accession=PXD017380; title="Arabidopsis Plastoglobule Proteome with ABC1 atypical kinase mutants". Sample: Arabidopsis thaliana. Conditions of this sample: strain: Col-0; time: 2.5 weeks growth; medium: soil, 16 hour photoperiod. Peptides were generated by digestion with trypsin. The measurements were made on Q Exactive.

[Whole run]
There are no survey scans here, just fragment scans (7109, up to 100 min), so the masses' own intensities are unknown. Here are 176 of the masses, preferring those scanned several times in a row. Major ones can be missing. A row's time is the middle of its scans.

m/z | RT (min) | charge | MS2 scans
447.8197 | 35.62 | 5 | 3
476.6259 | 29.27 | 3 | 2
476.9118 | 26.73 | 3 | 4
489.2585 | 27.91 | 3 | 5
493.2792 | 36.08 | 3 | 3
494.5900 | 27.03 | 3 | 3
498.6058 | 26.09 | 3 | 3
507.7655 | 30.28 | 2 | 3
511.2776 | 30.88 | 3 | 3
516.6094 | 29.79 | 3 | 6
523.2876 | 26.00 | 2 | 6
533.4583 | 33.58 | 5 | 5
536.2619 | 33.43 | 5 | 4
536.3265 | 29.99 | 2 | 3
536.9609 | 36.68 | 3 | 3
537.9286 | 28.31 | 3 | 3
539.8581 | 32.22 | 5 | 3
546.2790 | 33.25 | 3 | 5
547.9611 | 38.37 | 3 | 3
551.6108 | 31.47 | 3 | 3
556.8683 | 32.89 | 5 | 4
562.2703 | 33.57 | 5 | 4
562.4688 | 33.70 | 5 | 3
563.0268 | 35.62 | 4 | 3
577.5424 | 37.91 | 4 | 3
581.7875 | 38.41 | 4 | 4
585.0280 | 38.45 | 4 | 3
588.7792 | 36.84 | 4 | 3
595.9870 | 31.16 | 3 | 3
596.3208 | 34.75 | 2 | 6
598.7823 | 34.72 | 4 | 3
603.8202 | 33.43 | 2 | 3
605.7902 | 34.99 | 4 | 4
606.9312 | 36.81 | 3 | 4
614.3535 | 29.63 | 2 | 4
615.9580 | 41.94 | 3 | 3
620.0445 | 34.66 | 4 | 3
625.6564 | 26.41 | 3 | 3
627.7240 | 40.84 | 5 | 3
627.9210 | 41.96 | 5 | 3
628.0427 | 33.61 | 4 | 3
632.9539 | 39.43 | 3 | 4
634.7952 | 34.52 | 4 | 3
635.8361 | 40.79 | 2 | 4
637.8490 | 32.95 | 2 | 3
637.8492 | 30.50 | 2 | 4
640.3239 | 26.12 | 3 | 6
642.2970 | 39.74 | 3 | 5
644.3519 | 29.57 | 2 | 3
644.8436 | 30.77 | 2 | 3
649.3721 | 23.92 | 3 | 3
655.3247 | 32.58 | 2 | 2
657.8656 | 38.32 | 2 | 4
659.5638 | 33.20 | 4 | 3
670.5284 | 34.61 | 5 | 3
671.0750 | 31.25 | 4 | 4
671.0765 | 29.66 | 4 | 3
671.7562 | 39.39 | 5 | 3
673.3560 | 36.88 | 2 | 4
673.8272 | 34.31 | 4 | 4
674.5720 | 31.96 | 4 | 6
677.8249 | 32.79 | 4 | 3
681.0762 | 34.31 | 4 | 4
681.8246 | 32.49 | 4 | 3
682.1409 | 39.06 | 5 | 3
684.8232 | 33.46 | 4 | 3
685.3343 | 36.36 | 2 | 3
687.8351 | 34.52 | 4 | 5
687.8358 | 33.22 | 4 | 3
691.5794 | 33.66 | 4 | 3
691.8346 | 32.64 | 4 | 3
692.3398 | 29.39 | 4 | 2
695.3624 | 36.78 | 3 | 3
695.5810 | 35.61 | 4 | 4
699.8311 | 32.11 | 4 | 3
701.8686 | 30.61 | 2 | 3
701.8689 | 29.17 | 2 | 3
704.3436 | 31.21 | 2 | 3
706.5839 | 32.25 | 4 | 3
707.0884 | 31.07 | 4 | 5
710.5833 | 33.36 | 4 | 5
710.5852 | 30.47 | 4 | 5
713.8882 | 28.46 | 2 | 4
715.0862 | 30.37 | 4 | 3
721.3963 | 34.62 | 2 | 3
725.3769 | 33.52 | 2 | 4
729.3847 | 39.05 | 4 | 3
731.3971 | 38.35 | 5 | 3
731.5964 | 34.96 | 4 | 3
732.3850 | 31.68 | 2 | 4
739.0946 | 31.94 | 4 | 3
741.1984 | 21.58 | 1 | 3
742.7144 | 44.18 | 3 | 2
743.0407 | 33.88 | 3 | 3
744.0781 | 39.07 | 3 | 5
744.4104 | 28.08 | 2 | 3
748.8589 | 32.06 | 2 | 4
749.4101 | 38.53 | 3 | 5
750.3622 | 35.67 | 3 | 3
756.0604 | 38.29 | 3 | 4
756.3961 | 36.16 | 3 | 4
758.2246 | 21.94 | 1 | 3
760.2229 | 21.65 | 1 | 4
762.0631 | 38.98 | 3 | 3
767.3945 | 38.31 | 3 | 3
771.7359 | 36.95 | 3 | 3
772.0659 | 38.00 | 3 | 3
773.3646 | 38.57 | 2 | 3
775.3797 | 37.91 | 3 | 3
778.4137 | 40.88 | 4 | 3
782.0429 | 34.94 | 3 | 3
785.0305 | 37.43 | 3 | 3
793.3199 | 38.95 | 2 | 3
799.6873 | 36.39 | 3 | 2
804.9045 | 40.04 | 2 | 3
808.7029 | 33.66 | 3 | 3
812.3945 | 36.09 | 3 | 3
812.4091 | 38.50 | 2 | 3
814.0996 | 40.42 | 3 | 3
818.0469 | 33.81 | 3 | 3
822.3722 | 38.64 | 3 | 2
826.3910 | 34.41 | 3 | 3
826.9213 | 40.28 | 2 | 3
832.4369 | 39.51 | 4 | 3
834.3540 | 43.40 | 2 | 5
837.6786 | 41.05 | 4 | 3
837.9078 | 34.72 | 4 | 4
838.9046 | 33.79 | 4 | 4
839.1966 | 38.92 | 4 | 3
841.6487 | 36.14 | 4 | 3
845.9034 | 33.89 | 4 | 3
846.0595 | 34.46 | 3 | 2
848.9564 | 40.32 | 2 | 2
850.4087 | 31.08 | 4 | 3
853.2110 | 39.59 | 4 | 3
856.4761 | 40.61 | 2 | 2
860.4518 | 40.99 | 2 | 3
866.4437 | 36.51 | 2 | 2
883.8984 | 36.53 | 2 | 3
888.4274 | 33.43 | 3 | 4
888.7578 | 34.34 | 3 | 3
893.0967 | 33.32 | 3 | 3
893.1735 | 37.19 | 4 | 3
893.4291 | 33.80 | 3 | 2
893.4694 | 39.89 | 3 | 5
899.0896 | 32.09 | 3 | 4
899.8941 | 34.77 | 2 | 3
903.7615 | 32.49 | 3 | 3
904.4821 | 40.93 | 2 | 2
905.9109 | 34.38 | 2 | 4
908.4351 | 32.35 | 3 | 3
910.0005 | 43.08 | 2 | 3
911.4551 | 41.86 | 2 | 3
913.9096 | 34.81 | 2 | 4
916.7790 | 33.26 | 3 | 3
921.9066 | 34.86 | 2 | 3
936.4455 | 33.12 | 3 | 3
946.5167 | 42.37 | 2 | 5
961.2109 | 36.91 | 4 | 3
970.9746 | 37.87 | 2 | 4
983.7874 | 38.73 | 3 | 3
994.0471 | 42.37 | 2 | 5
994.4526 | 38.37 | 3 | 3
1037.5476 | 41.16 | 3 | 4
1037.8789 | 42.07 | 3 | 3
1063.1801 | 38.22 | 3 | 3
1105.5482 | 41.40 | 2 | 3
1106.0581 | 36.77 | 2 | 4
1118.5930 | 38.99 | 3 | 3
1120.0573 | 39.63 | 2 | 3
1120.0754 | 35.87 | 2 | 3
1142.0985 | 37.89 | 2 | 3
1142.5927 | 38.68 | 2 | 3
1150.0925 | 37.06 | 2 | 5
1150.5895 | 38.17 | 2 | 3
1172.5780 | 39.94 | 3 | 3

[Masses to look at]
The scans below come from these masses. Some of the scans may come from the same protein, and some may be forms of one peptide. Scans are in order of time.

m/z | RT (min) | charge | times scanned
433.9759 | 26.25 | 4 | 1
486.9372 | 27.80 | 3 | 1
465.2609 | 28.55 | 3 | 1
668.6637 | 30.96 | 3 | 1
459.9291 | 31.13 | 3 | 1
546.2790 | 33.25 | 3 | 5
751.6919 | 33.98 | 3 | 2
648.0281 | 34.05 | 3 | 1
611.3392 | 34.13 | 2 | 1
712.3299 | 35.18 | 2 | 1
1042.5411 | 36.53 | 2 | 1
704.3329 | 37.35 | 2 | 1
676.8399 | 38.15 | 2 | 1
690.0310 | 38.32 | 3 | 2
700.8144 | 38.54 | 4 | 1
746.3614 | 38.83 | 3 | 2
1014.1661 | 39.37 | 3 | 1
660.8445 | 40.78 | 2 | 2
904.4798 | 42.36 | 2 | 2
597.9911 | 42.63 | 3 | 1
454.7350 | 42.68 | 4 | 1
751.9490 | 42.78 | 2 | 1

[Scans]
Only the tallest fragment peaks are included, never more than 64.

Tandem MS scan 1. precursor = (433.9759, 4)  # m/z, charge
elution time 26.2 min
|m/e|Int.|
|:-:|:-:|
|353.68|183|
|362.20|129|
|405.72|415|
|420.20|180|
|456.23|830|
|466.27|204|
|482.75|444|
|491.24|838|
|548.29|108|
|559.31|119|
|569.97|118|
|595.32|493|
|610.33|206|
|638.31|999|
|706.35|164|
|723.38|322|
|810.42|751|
Putative IDs:
  GGPHAAFLATSQEYKR	almost certain, 99%
From: Glycine dehydrogenase (decarboxylating) 1, mitochondrial (GLDP1, Q94B78) (or a close relative)
Ion assignments: 466.27 y3 +YKR, 595.32 y4 +E, 723.38 y5 +Q, 810.42 y6 +S, 405.72 y6++, 456.23 y7++ +T, 548.29 y9++ +LA, 420.20 b5, 491.24 b6 +A, 638.31 b7 +F, 706.35 y5-NH3, 353.68 y5-NH3++, 482.75 y8-H2O++

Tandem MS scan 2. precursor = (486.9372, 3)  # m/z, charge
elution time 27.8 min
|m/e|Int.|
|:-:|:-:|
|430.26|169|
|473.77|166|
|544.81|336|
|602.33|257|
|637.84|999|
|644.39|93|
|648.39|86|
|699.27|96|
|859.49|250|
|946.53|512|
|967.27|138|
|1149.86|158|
Putative IDs:
  AIADAASKSEINLR	highly likely, 90%
From: Glycine dehydrogenase (decarboxylating) 1, mitochondrial (GLDP1, Q94B78)
Ion assignments: 859.49 y7, 430.26 y7++, 946.53 y8 +S, 473.77 y8++, 544.81 y10++ +AA, 602.33 y11++ +D, 637.84 y12++ +A

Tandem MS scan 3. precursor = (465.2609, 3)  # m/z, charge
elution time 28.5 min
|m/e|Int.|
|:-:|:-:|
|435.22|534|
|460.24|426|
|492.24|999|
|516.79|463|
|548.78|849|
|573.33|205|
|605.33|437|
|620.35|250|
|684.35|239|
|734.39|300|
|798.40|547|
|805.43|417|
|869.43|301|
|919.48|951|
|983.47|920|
Putative IDs:
  IAILNANYM(+15.99)AKR	almost certain, 99%
From: Glycine dehydrogenase (decarboxylating) 1, mitochondrial (GLDP1, Q94B78) (or a close relative)
Ion assignments: 684.35 y5, 798.40 y6 +N, 869.43 y7 +A, 435.22 y7++, 983.47 y8 +N, 492.24 y8++, 548.78 y9++ +L, 605.33 y10++ +I, 620.35 y5-CH4SO, 734.39 y6-CH4SO, 919.48 y8-CH4SO, 460.24 y8-CH4SO++, 516.79 y9-CH4SO++, 573.33 y10-CH4SO++

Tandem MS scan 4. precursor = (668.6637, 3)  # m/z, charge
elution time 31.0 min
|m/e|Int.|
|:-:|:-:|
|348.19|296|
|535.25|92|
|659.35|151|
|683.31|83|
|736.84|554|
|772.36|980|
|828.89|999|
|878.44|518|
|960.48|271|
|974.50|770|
Putative IDs: no peptide assigned

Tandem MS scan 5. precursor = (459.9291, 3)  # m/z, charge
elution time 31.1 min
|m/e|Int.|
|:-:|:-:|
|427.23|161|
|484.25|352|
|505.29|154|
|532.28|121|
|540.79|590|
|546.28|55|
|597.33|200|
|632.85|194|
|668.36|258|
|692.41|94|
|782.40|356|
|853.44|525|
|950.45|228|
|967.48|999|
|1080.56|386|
Compared with scan 3, this peptide measures about 16.00 Da lighter. Shifted by that mass, divided by the ion's charge: that scan's y5 to 668.36, y6 to 782.40, y7 to 853.44, y8 to 967.48, y8++ to 484.25.
Putative IDs:
  IAILNANYMAKR	almost certain, 99%
From: Glycine dehydrogenase (decarboxylating) 1, mitochondrial (GLDP1, Q94B78) (or a close relative)
Ion assignments: 505.29 y4, 668.36 y5 +Y, 782.40 y6 +N, 853.44 y7 +A, 967.48 y8 +N, 484.25 y8++, 1080.56 y9 +L, 540.79 y9++, 597.33 y10++ +I, 632.85 y11++ +A, 950.45 y8-NH3, 532.28 y9-NH3++, 692.41 b7-H2O

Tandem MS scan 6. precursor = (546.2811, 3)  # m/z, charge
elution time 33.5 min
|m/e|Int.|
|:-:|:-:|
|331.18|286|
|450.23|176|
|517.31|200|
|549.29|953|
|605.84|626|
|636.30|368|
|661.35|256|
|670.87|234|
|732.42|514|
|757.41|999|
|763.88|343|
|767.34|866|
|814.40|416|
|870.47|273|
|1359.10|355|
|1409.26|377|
Putative IDs:
  GAPHPPSLLMADTW(+15.99)K	about even, 40%
  another sequence or form	about even, 60%
From: Glycine dehydrogenase (decarboxylating) 1, mitochondrial (GLDP1, Q94B78) (or a close relative), if the peptide is right
Ion assignments: 450.23 y3 +TW(+15.99)K, 636.30 y5 +AD, 767.34 y6 +M, 757.41 b8, 870.47 b9 +L

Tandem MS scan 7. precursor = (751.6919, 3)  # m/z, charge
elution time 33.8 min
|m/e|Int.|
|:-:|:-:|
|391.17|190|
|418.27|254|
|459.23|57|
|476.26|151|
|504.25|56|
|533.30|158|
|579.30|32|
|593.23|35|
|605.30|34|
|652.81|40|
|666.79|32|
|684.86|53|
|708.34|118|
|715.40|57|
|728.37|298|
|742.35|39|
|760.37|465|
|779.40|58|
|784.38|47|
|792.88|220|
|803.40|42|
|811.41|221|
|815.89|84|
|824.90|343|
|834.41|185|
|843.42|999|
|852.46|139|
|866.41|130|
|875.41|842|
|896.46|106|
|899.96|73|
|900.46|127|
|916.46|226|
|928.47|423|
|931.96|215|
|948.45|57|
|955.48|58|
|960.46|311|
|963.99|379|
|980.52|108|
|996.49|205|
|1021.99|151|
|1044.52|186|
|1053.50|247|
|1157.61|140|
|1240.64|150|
Putative IDs:
  FDAGLTESQM(+15.99)IQHM(+15.99)VDLASK	almost certain, 99%
From: Glycine dehydrogenase (decarboxylating) 1, mitochondrial (GLDP1, Q94B78)
Ion assignments: 418.27 y4, 533.30 y5 +D, 779.40 y7 +M(+15.99)V, 916.46 y8 +H, 1044.52 y9 +Q, 1157.61 y10 +I, 579.30 y10++, 652.81 y11++ +M(+15.99), 760.37 y13++ +SQ, 824.90 y14++ +E, 875.41 y15++ +T, 931.96 y16++ +L, 960.46 y17++ +G, 1053.50 y19++ +DA, 391.17 b4, 504.25 b5 +L, 605.30 b6 +T, 715.40 y7-CH4SO, 980.52 y9-CH4SO, 1240.64 y11-CH4SO, 708.34 y12-NH3++, 728.37 y13-CH4SO++, 815.89 y14-H2O++, 843.42 y15-CH4SO++, 866.41 y15-H2O++, 899.96 y16-CH4SO++, 928.47 y17-CH4SO++

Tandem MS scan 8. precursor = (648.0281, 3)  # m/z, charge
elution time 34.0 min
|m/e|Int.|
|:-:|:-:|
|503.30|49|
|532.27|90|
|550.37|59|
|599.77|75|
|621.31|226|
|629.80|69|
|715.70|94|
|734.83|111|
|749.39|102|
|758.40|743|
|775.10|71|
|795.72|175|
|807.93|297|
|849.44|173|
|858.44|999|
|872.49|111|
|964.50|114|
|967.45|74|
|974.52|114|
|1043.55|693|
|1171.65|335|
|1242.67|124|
Putative IDs:
  IITVGTDAKGNINIEEVR	highly likely, 90%
From: Glycine dehydrogenase (decarboxylating) 1, mitochondrial (GLDP1, Q94B78)
Ion assignments: 532.27 y4, 872.49 y7 +INI, 1043.55 y9 +GN, 1171.65 y10 +K, 1242.67 y11 +A, 758.40 y14++ +GTD, 807.93 y15++ +V, 858.44 y16++ +T, 749.39 y14-H2O++, 849.44 y16-H2O++

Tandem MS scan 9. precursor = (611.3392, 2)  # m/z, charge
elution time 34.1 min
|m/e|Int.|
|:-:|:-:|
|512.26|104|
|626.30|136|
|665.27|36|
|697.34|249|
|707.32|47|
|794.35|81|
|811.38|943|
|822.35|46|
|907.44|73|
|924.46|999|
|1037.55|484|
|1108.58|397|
Relative to scan 5, the neutral mass is about 156.10 Da lighter. Shifted by that mass: scan 5's y5 to 512.26 (y4 here), y6 to 626.30 (y5 here), y7 to 697.34 (y6 here), y8 to 811.38 (y7 here), y9 to 924.46 (y8 here).
Putative IDs:
  IAILNANYMAK	almost certain, 99%
From: Glycine dehydrogenase (decarboxylating) 1, mitochondrial (GLDP1, Q94B78) (or a close relative)
Ion assignments: 512.26 y4, 626.30 y5 +N, 697.34 y6 +A, 811.38 y7 +N, 924.46 y8 +L, 1037.55 y9 +I, 1108.58 y10 +A, 794.35 y7-NH3, 907.44 y8-NH3

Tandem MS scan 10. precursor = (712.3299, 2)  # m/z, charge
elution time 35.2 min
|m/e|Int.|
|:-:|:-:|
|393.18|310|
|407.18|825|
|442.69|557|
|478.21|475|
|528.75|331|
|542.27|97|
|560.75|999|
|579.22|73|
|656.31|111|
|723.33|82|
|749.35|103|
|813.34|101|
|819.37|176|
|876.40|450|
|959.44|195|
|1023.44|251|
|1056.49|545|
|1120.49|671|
Putative IDs:
  FGVPM(+15.99)GYGGPHAAF	highly likely, 90%
From: Glycine dehydrogenase (decarboxylating) 1, mitochondrial (GLDP1, Q94B78) (or a close relative)
Ion assignments: 542.27 y5, 656.31 y7 +GG, 819.37 y8 +Y, 876.40 y9 +G, 1023.44 y10 +M(+15.99), 1120.49 y11 +P, 560.75 y11++, 1056.49 y11-CH4SO, 579.22 internal PM(+15.99)GYGG

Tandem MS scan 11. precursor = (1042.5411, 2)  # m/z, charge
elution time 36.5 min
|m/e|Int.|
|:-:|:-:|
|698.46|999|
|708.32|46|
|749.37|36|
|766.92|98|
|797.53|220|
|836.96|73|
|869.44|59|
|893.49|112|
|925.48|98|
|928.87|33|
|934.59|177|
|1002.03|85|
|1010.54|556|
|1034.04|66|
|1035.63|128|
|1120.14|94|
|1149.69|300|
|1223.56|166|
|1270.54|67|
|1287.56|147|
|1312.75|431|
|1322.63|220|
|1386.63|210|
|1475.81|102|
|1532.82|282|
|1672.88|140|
Putative IDs:
  SFIGM(+15.99)GYYNTHVPTVILR	almost certain, 99%
From: Glycine dehydrogenase (decarboxylating) 1, mitochondrial (GLDP1, Q94B78)
Ion assignments: 698.46 y6, 797.53 y7 +V, 934.59 y8 +H, 1035.63 y9 +T, 1149.69 y10 +N, 1312.75 y11 +Y, 1475.81 y12 +Y, 1532.82 y13 +G, 766.92 y13++, 925.48 y16++ +IGM(+15.99), 1287.56 b11, 1386.63 b12 +V, 1672.88 y15-CH4SO, 893.49 y16-CH4SO++, 1223.56 b11-CH4SO, 1270.54 b11-NH3, 1010.54 parent-CH4SO++, 1034.04 parent-NH3++

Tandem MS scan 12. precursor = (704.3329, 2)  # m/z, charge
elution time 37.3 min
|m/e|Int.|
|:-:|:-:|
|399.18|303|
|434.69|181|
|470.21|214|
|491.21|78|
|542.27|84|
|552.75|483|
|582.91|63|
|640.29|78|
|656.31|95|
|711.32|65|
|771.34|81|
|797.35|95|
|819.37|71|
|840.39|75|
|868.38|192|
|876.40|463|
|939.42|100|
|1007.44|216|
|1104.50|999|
Compared with scan 10, the neutral mass is about 15.99 Da lighter. Shared peaks include that scan's y5, y7, y8 and y9. Moved by the same mass, divided by the ion's charge: scan 10's y10 to 1007.44, y11 to 1104.50, y11++ to 552.75.
Putative IDs:
  FGVPMGYGGPHAAF	highly likely, 90%
From: Glycine dehydrogenase (decarboxylating) 1, mitochondrial (GLDP1, Q94B78) (or a close relative)
Ion assignments: 542.27 y5, 656.31 y7 +GG, 819.37 y8 +Y, 876.40 y9 +G, 1007.44 y10 +M, 1104.50 y11 +P, 552.75 y11++

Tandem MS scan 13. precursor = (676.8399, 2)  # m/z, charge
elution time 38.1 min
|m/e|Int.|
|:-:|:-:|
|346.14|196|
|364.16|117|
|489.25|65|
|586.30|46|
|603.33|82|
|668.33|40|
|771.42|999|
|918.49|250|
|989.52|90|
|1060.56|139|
Putative IDs:
  EYAAFPAPW(+31.99)LR	highly likely, 85%
  another sequence or form	less likely, 15%
From: Glycine dehydrogenase (decarboxylating) 1, mitochondrial (GLDP1, Q94B78) (or a close relative)
Ion assignments: 603.33 y4, 771.42 y6 +PA, 918.49 y7 +F, 989.52 y8 +A, 1060.56 y9 +A, 364.16 b3 +EYA, 489.25 y3-NH3, 586.30 y4-NH3, 346.14 b3-H2O, 668.33 parent-NH3++

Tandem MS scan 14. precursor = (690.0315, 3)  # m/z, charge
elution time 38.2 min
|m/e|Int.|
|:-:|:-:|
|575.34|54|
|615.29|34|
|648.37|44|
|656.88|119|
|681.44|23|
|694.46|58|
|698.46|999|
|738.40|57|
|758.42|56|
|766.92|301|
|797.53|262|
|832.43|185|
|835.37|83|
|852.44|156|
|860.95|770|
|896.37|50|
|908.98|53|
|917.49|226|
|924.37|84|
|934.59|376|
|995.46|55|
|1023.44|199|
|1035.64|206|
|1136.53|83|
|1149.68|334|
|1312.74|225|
Relative to scan 11, the neutral mass is about 15.99 Da lighter. Recurring here: that scan's y6, y7, y8, y9, y10, y11 and y13++. Moved by the same mass, divided by the ion's charge: scan 11's y16++ to 917.49.
Putative IDs:
  SFIGMGYYNTHVPTVILR	almost certain, 99%
From: Glycine dehydrogenase (decarboxylating) 1, mitochondrial (GLDP1, Q94B78)
Ion assignments: 698.46 y6, 797.53 y7 +V, 934.59 y8 +H, 1035.64 y9 +T, 1149.68 y10 +N, 575.34 y10++, 1312.74 y11 +Y, 656.88 y11++, 738.40 y12++ +Y, 766.92 y13++ +G, 832.43 y14++ +M, 860.95 y15++ +G, 917.49 y16++ +I, 681.44 y6-NH3, 852.44 y15-NH3++, 908.98 y16-NH3++

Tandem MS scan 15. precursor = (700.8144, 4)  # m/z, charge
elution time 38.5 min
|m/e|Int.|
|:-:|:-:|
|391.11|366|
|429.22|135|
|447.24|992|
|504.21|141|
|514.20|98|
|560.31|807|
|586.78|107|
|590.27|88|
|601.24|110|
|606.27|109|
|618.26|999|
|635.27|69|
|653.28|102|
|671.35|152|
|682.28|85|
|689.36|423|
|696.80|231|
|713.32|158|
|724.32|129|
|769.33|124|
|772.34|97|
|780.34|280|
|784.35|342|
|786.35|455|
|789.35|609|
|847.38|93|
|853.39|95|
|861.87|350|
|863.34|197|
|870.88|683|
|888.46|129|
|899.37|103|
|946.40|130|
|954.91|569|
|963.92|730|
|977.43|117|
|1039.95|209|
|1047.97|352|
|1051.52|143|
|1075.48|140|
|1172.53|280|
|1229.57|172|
Putative IDs:
  NIM(+15.99)ENPAWYTQYTPYQAEISQGR, carrying an aluminium ion in place of three protons (+23.958 Da) at an undetermined site	about even, 40%
  another sequence or form	about even, 60%
From: Glycine dehydrogenase (decarboxylating) 1, mitochondrial (GLDP1, Q94B78) (or a close relative), if the peptide is right
Ion assignments: 447.24 y4, 560.31 y5 +I, 713.32 y6 +E(+23.96), 784.35 y7 +A, 1075.48 y9 +YQ, 1172.53 y10 +P, 504.21 b4, 618.26 b5 +N, 786.35 b7 +PA, 429.22 y4-H2O

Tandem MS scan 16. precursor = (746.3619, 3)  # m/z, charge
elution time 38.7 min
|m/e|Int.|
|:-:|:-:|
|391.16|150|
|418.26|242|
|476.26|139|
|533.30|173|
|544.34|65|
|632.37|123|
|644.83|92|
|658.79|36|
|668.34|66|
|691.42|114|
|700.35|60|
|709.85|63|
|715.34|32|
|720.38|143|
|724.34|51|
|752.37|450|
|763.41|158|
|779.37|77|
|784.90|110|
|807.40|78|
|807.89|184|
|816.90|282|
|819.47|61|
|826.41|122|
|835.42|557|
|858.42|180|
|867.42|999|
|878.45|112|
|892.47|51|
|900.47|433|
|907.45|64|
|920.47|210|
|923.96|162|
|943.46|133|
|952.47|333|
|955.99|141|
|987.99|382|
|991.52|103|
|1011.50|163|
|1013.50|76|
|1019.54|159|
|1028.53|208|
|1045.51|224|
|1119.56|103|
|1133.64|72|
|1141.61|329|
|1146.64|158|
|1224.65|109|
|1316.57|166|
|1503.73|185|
Against scan 7, the neutral mass is about 15.99 Da lighter. The peaks in common include that scan's y4 and y5. Shifted by that mass, divided by the ion's charge: scan 7's y7 to 763.41, y8 to 900.47, y9 to 1028.53, y10 to 1141.61, y11++ to 644.83.
Putative IDs:
  FDAGLTESQM(+15.99)IQHMVDLASK	almost certain, 99%
From: Glycine dehydrogenase (decarboxylating) 1, mitochondrial (GLDP1, Q94B78)
Ion assignments: 418.26 y4, 533.30 y5 +D, 632.37 y6 +V, 763.41 y7 +M, 900.47 y8 +H, 1028.53 y9 +Q, 1141.61 y10 +I, 644.83 y11++ +M(+15.99), 1503.73 y13 +SQ, 752.37 y13++, 816.90 y14++ +E, 867.42 y15++ +T, 923.96 y16++ +L, 952.47 y17++ +G, 987.99 y18++ +A, 1045.51 y19++ +D, 1011.50 y9-NH3, 1224.65 y11-CH4SO, 700.35 y12-NH3++, 720.38 y13-CH4SO++, 784.90 y14-CH4SO++, 807.89 y14-H2O++, 835.42 y15-CH4SO++, 858.42 y15-H2O++, 920.47 y17-CH4SO++, 943.46 y17-H2O++, 955.99 y18-CH4SO++

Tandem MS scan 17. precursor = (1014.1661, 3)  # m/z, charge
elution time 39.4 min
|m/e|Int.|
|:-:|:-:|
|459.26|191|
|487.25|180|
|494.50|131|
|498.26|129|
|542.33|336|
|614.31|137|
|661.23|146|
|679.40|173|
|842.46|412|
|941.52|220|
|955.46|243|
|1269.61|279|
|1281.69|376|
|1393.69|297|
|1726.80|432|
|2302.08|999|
Putative IDs:
  ATSNIC(+57.02)TAQALLANM(+15.99)AAM(+15.99)YAVYHGPAGLK	highly likely, 90%
From: Glycine dehydrogenase (decarboxylating) 1, mitochondrial (GLDP1, Q94B78)
Ion assignments: 542.33 y6, 679.40 y7 +H, 842.46 y8 +Y, 941.52 y9 +V, 1393.69 y13, 955.46 y18++, 487.25 b5, 498.26 y10-NH3++

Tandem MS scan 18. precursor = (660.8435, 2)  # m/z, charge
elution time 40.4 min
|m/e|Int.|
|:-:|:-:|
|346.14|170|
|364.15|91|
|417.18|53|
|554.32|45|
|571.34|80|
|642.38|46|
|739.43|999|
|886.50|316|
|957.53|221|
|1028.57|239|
Against scan 13, this peptide measures about 31.99 Da lighter. Shifted by that mass: that scan's y4 to 571.34, y6 to 739.43, y7 to 886.50, y8 to 957.53, y9 to 1028.57.
Putative IDs:
  EYAAFPAPWLR	almost certain, 99%
From: Glycine dehydrogenase (decarboxylating) 1, mitochondrial (GLDP1, Q94B78) (or a close relative)
Ion assignments: 571.34 y4, 642.38 y5 +A, 739.43 y6 +P, 886.50 y7 +F, 957.53 y8 +A, 1028.57 y9 +A, 346.14 b3-H2O, 417.18 b4-H2O

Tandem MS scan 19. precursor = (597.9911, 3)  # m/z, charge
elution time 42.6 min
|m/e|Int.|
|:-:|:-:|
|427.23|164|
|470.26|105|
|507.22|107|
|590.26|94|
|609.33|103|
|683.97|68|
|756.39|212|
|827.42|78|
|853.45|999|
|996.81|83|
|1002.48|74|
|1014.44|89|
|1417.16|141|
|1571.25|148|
Putative IDs:
  LGVAEVQELPFFDTVK	highly likely, 90%
From: Glycine dehydrogenase (decarboxylating) 1, mitochondrial (GLDP1, Q94B78)
Ion assignments: 609.33 y5, 756.39 y6 +F, 853.45 y7 +P, 427.23 y7++, 470.26 b5

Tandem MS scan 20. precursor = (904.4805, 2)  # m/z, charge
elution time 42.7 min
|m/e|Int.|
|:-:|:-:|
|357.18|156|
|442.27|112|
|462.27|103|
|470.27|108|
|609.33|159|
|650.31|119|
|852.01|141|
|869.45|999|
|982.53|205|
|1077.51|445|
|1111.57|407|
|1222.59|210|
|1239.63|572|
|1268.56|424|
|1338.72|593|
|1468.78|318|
Putative IDs:
  LGVAEVQELP(+15.99)FFDTVK	about even, 40%
  another sequence or form	about even, 60%
From: Glycine dehydrogenase (decarboxylating) 1, mitochondrial (GLDP1, Q94B78), if the peptide is right
Ion assignments: 462.27 y4, 609.33 y5 +F, 869.45 y7 +P(+15.99)F, 982.53 y8 +L, 1111.57 y9 +E, 1239.63 y10 +Q, 1338.72 y11 +V, 470.27 b5, 1222.59 y10-NH3, 442.27 a5, 357.18 internal EVQ

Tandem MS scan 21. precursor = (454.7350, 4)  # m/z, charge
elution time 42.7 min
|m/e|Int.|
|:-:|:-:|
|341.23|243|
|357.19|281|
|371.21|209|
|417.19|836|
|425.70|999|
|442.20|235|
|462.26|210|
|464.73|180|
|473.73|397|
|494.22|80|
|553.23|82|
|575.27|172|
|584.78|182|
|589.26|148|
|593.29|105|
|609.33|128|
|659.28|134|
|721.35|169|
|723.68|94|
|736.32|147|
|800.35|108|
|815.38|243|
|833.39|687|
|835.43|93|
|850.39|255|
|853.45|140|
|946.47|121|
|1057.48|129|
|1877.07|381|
Putative IDs:
  LGVAEVQELPFFDTVK + an aluminium ion in place of three protons (+23.958 Da) (site open)	about even, 40%
  another sequence or form	about even, 60%
From: Glycine dehydrogenase (decarboxylating) 1, mitochondrial (GLDP1, Q94B78), if the peptide is right
Ion assignments: 462.26 y4, 609.33 y5 +F, 853.45 y7 +PF, 341.23 b4, 494.22 b5 +E(+23.96), 593.29 b6 +V, 721.35 b7 +Q, 850.39 b8 +E, 835.43 y7-H2O, 575.27 b6-H2O

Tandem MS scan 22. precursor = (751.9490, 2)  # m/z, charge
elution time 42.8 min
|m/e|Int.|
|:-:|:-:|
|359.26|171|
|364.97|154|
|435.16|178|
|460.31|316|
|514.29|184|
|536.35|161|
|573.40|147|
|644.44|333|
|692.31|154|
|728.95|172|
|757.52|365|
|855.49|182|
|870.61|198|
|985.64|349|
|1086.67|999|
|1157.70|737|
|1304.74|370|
Putative IDs:
  VVM(+15.99)ATDLLALTVLK	almost certain, 99%
From: Glycine dehydrogenase (decarboxylating) 1, mitochondrial (GLDP1, Q94B78)
Ion assignments: 359.26 y3 +VLK, 460.31 y4 +T, 573.40 y5 +L, 644.44 y6 +A, 757.52 y7 +L, 870.61 y8 +L, 985.64 y9 +D, 1086.67 y10 +T, 1157.70 y11 +A, 1304.74 y12 +M(+15.99), 435.16 internal M(+15.99)ATD

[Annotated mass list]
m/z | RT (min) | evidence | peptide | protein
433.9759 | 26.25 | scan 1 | GGPHAAFLATSQEYKR | GLDP1 (or a close relative)
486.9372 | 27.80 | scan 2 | AIADAASKSEINLR | GLDP1
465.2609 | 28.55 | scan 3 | IAILNANYM(+15.99)AKR | GLDP1 (or a close relative)
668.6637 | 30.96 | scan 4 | unlabelled | -
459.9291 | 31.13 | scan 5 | IAILNANYMAKR | GLDP1 (or a close relative)
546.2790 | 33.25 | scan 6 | GAPHPPSLLMADTW(+15.99)K (only a guess) | GLDP1 (or a close relative), if the peptide is right
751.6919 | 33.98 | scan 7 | FDAGLTESQM(+15.99)IQHM(+15.99)VDLASK | GLDP1
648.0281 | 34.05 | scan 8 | IITVGTDAKGNINIEEVR | GLDP1
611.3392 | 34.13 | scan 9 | IAILNANYMAK | GLDP1 (or a close relative)
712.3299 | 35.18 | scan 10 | FGVPM(+15.99)GYGGPHAAF | GLDP1 (or a close relative)
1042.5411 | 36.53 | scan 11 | SFIGM(+15.99)GYYNTHVPTVILR | GLDP1
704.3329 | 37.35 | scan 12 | FGVPMGYGGPHAAF | GLDP1 (or a close relative)
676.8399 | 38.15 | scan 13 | EYAAFPAPW(+31.99)LR | GLDP1 (or a close relative)
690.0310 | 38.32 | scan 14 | SFIGMGYYNTHVPTVILR | GLDP1
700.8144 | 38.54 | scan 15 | NIM(+15.99)ENPAWYTQYTPYQAEISQGR + an aluminium ion in place of three protons (+23.958 Da) (site open) (only a guess) | GLDP1 (or a close relative), if the peptide is right
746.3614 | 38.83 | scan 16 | FDAGLTESQM(+15.99)IQHMVDLASK | GLDP1
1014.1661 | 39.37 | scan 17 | ATSNIC(+57.02)TAQALLANM(+15.99)AAM(+15.99)YAVYHGPAGLK | GLDP1
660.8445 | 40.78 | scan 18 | EYAAFPAPWLR | GLDP1 (or a close relative)
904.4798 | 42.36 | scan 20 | LGVAEVQELP(+15.99)FFDTVK (only a guess) | GLDP1, if the peptide is right
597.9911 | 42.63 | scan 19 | LGVAEVQELPFFDTVK | GLDP1
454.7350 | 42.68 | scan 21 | LGVAEVQELPFFDTVK with an aluminium ion in place of three protons (+23.958 Da) (unlocalised) (only a guess) | GLDP1, if the peptide is right
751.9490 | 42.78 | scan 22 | VVM(+15.99)ATDLLALTVLK | GLDP1

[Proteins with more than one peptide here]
- Scans 1, 2, 3, 5, 7, 8, 9, 10, 11, 12, 13, 14, 16, 17, 18, 19 and 22: 12 peptides of Glycine dehydrogenase (decarboxylating) 1, mitochondrial (GLDP1, Q94B78). These scans cover residues 125-144, 150-167, 310-323, 340-362, 397-425, 445-460, 468-481, 685-702, 855-866 and 990-1000 of its 1037 residues. 5 of the peptides could also come from a close relative. Scans 6, 15, 20 and 21 may belong here too.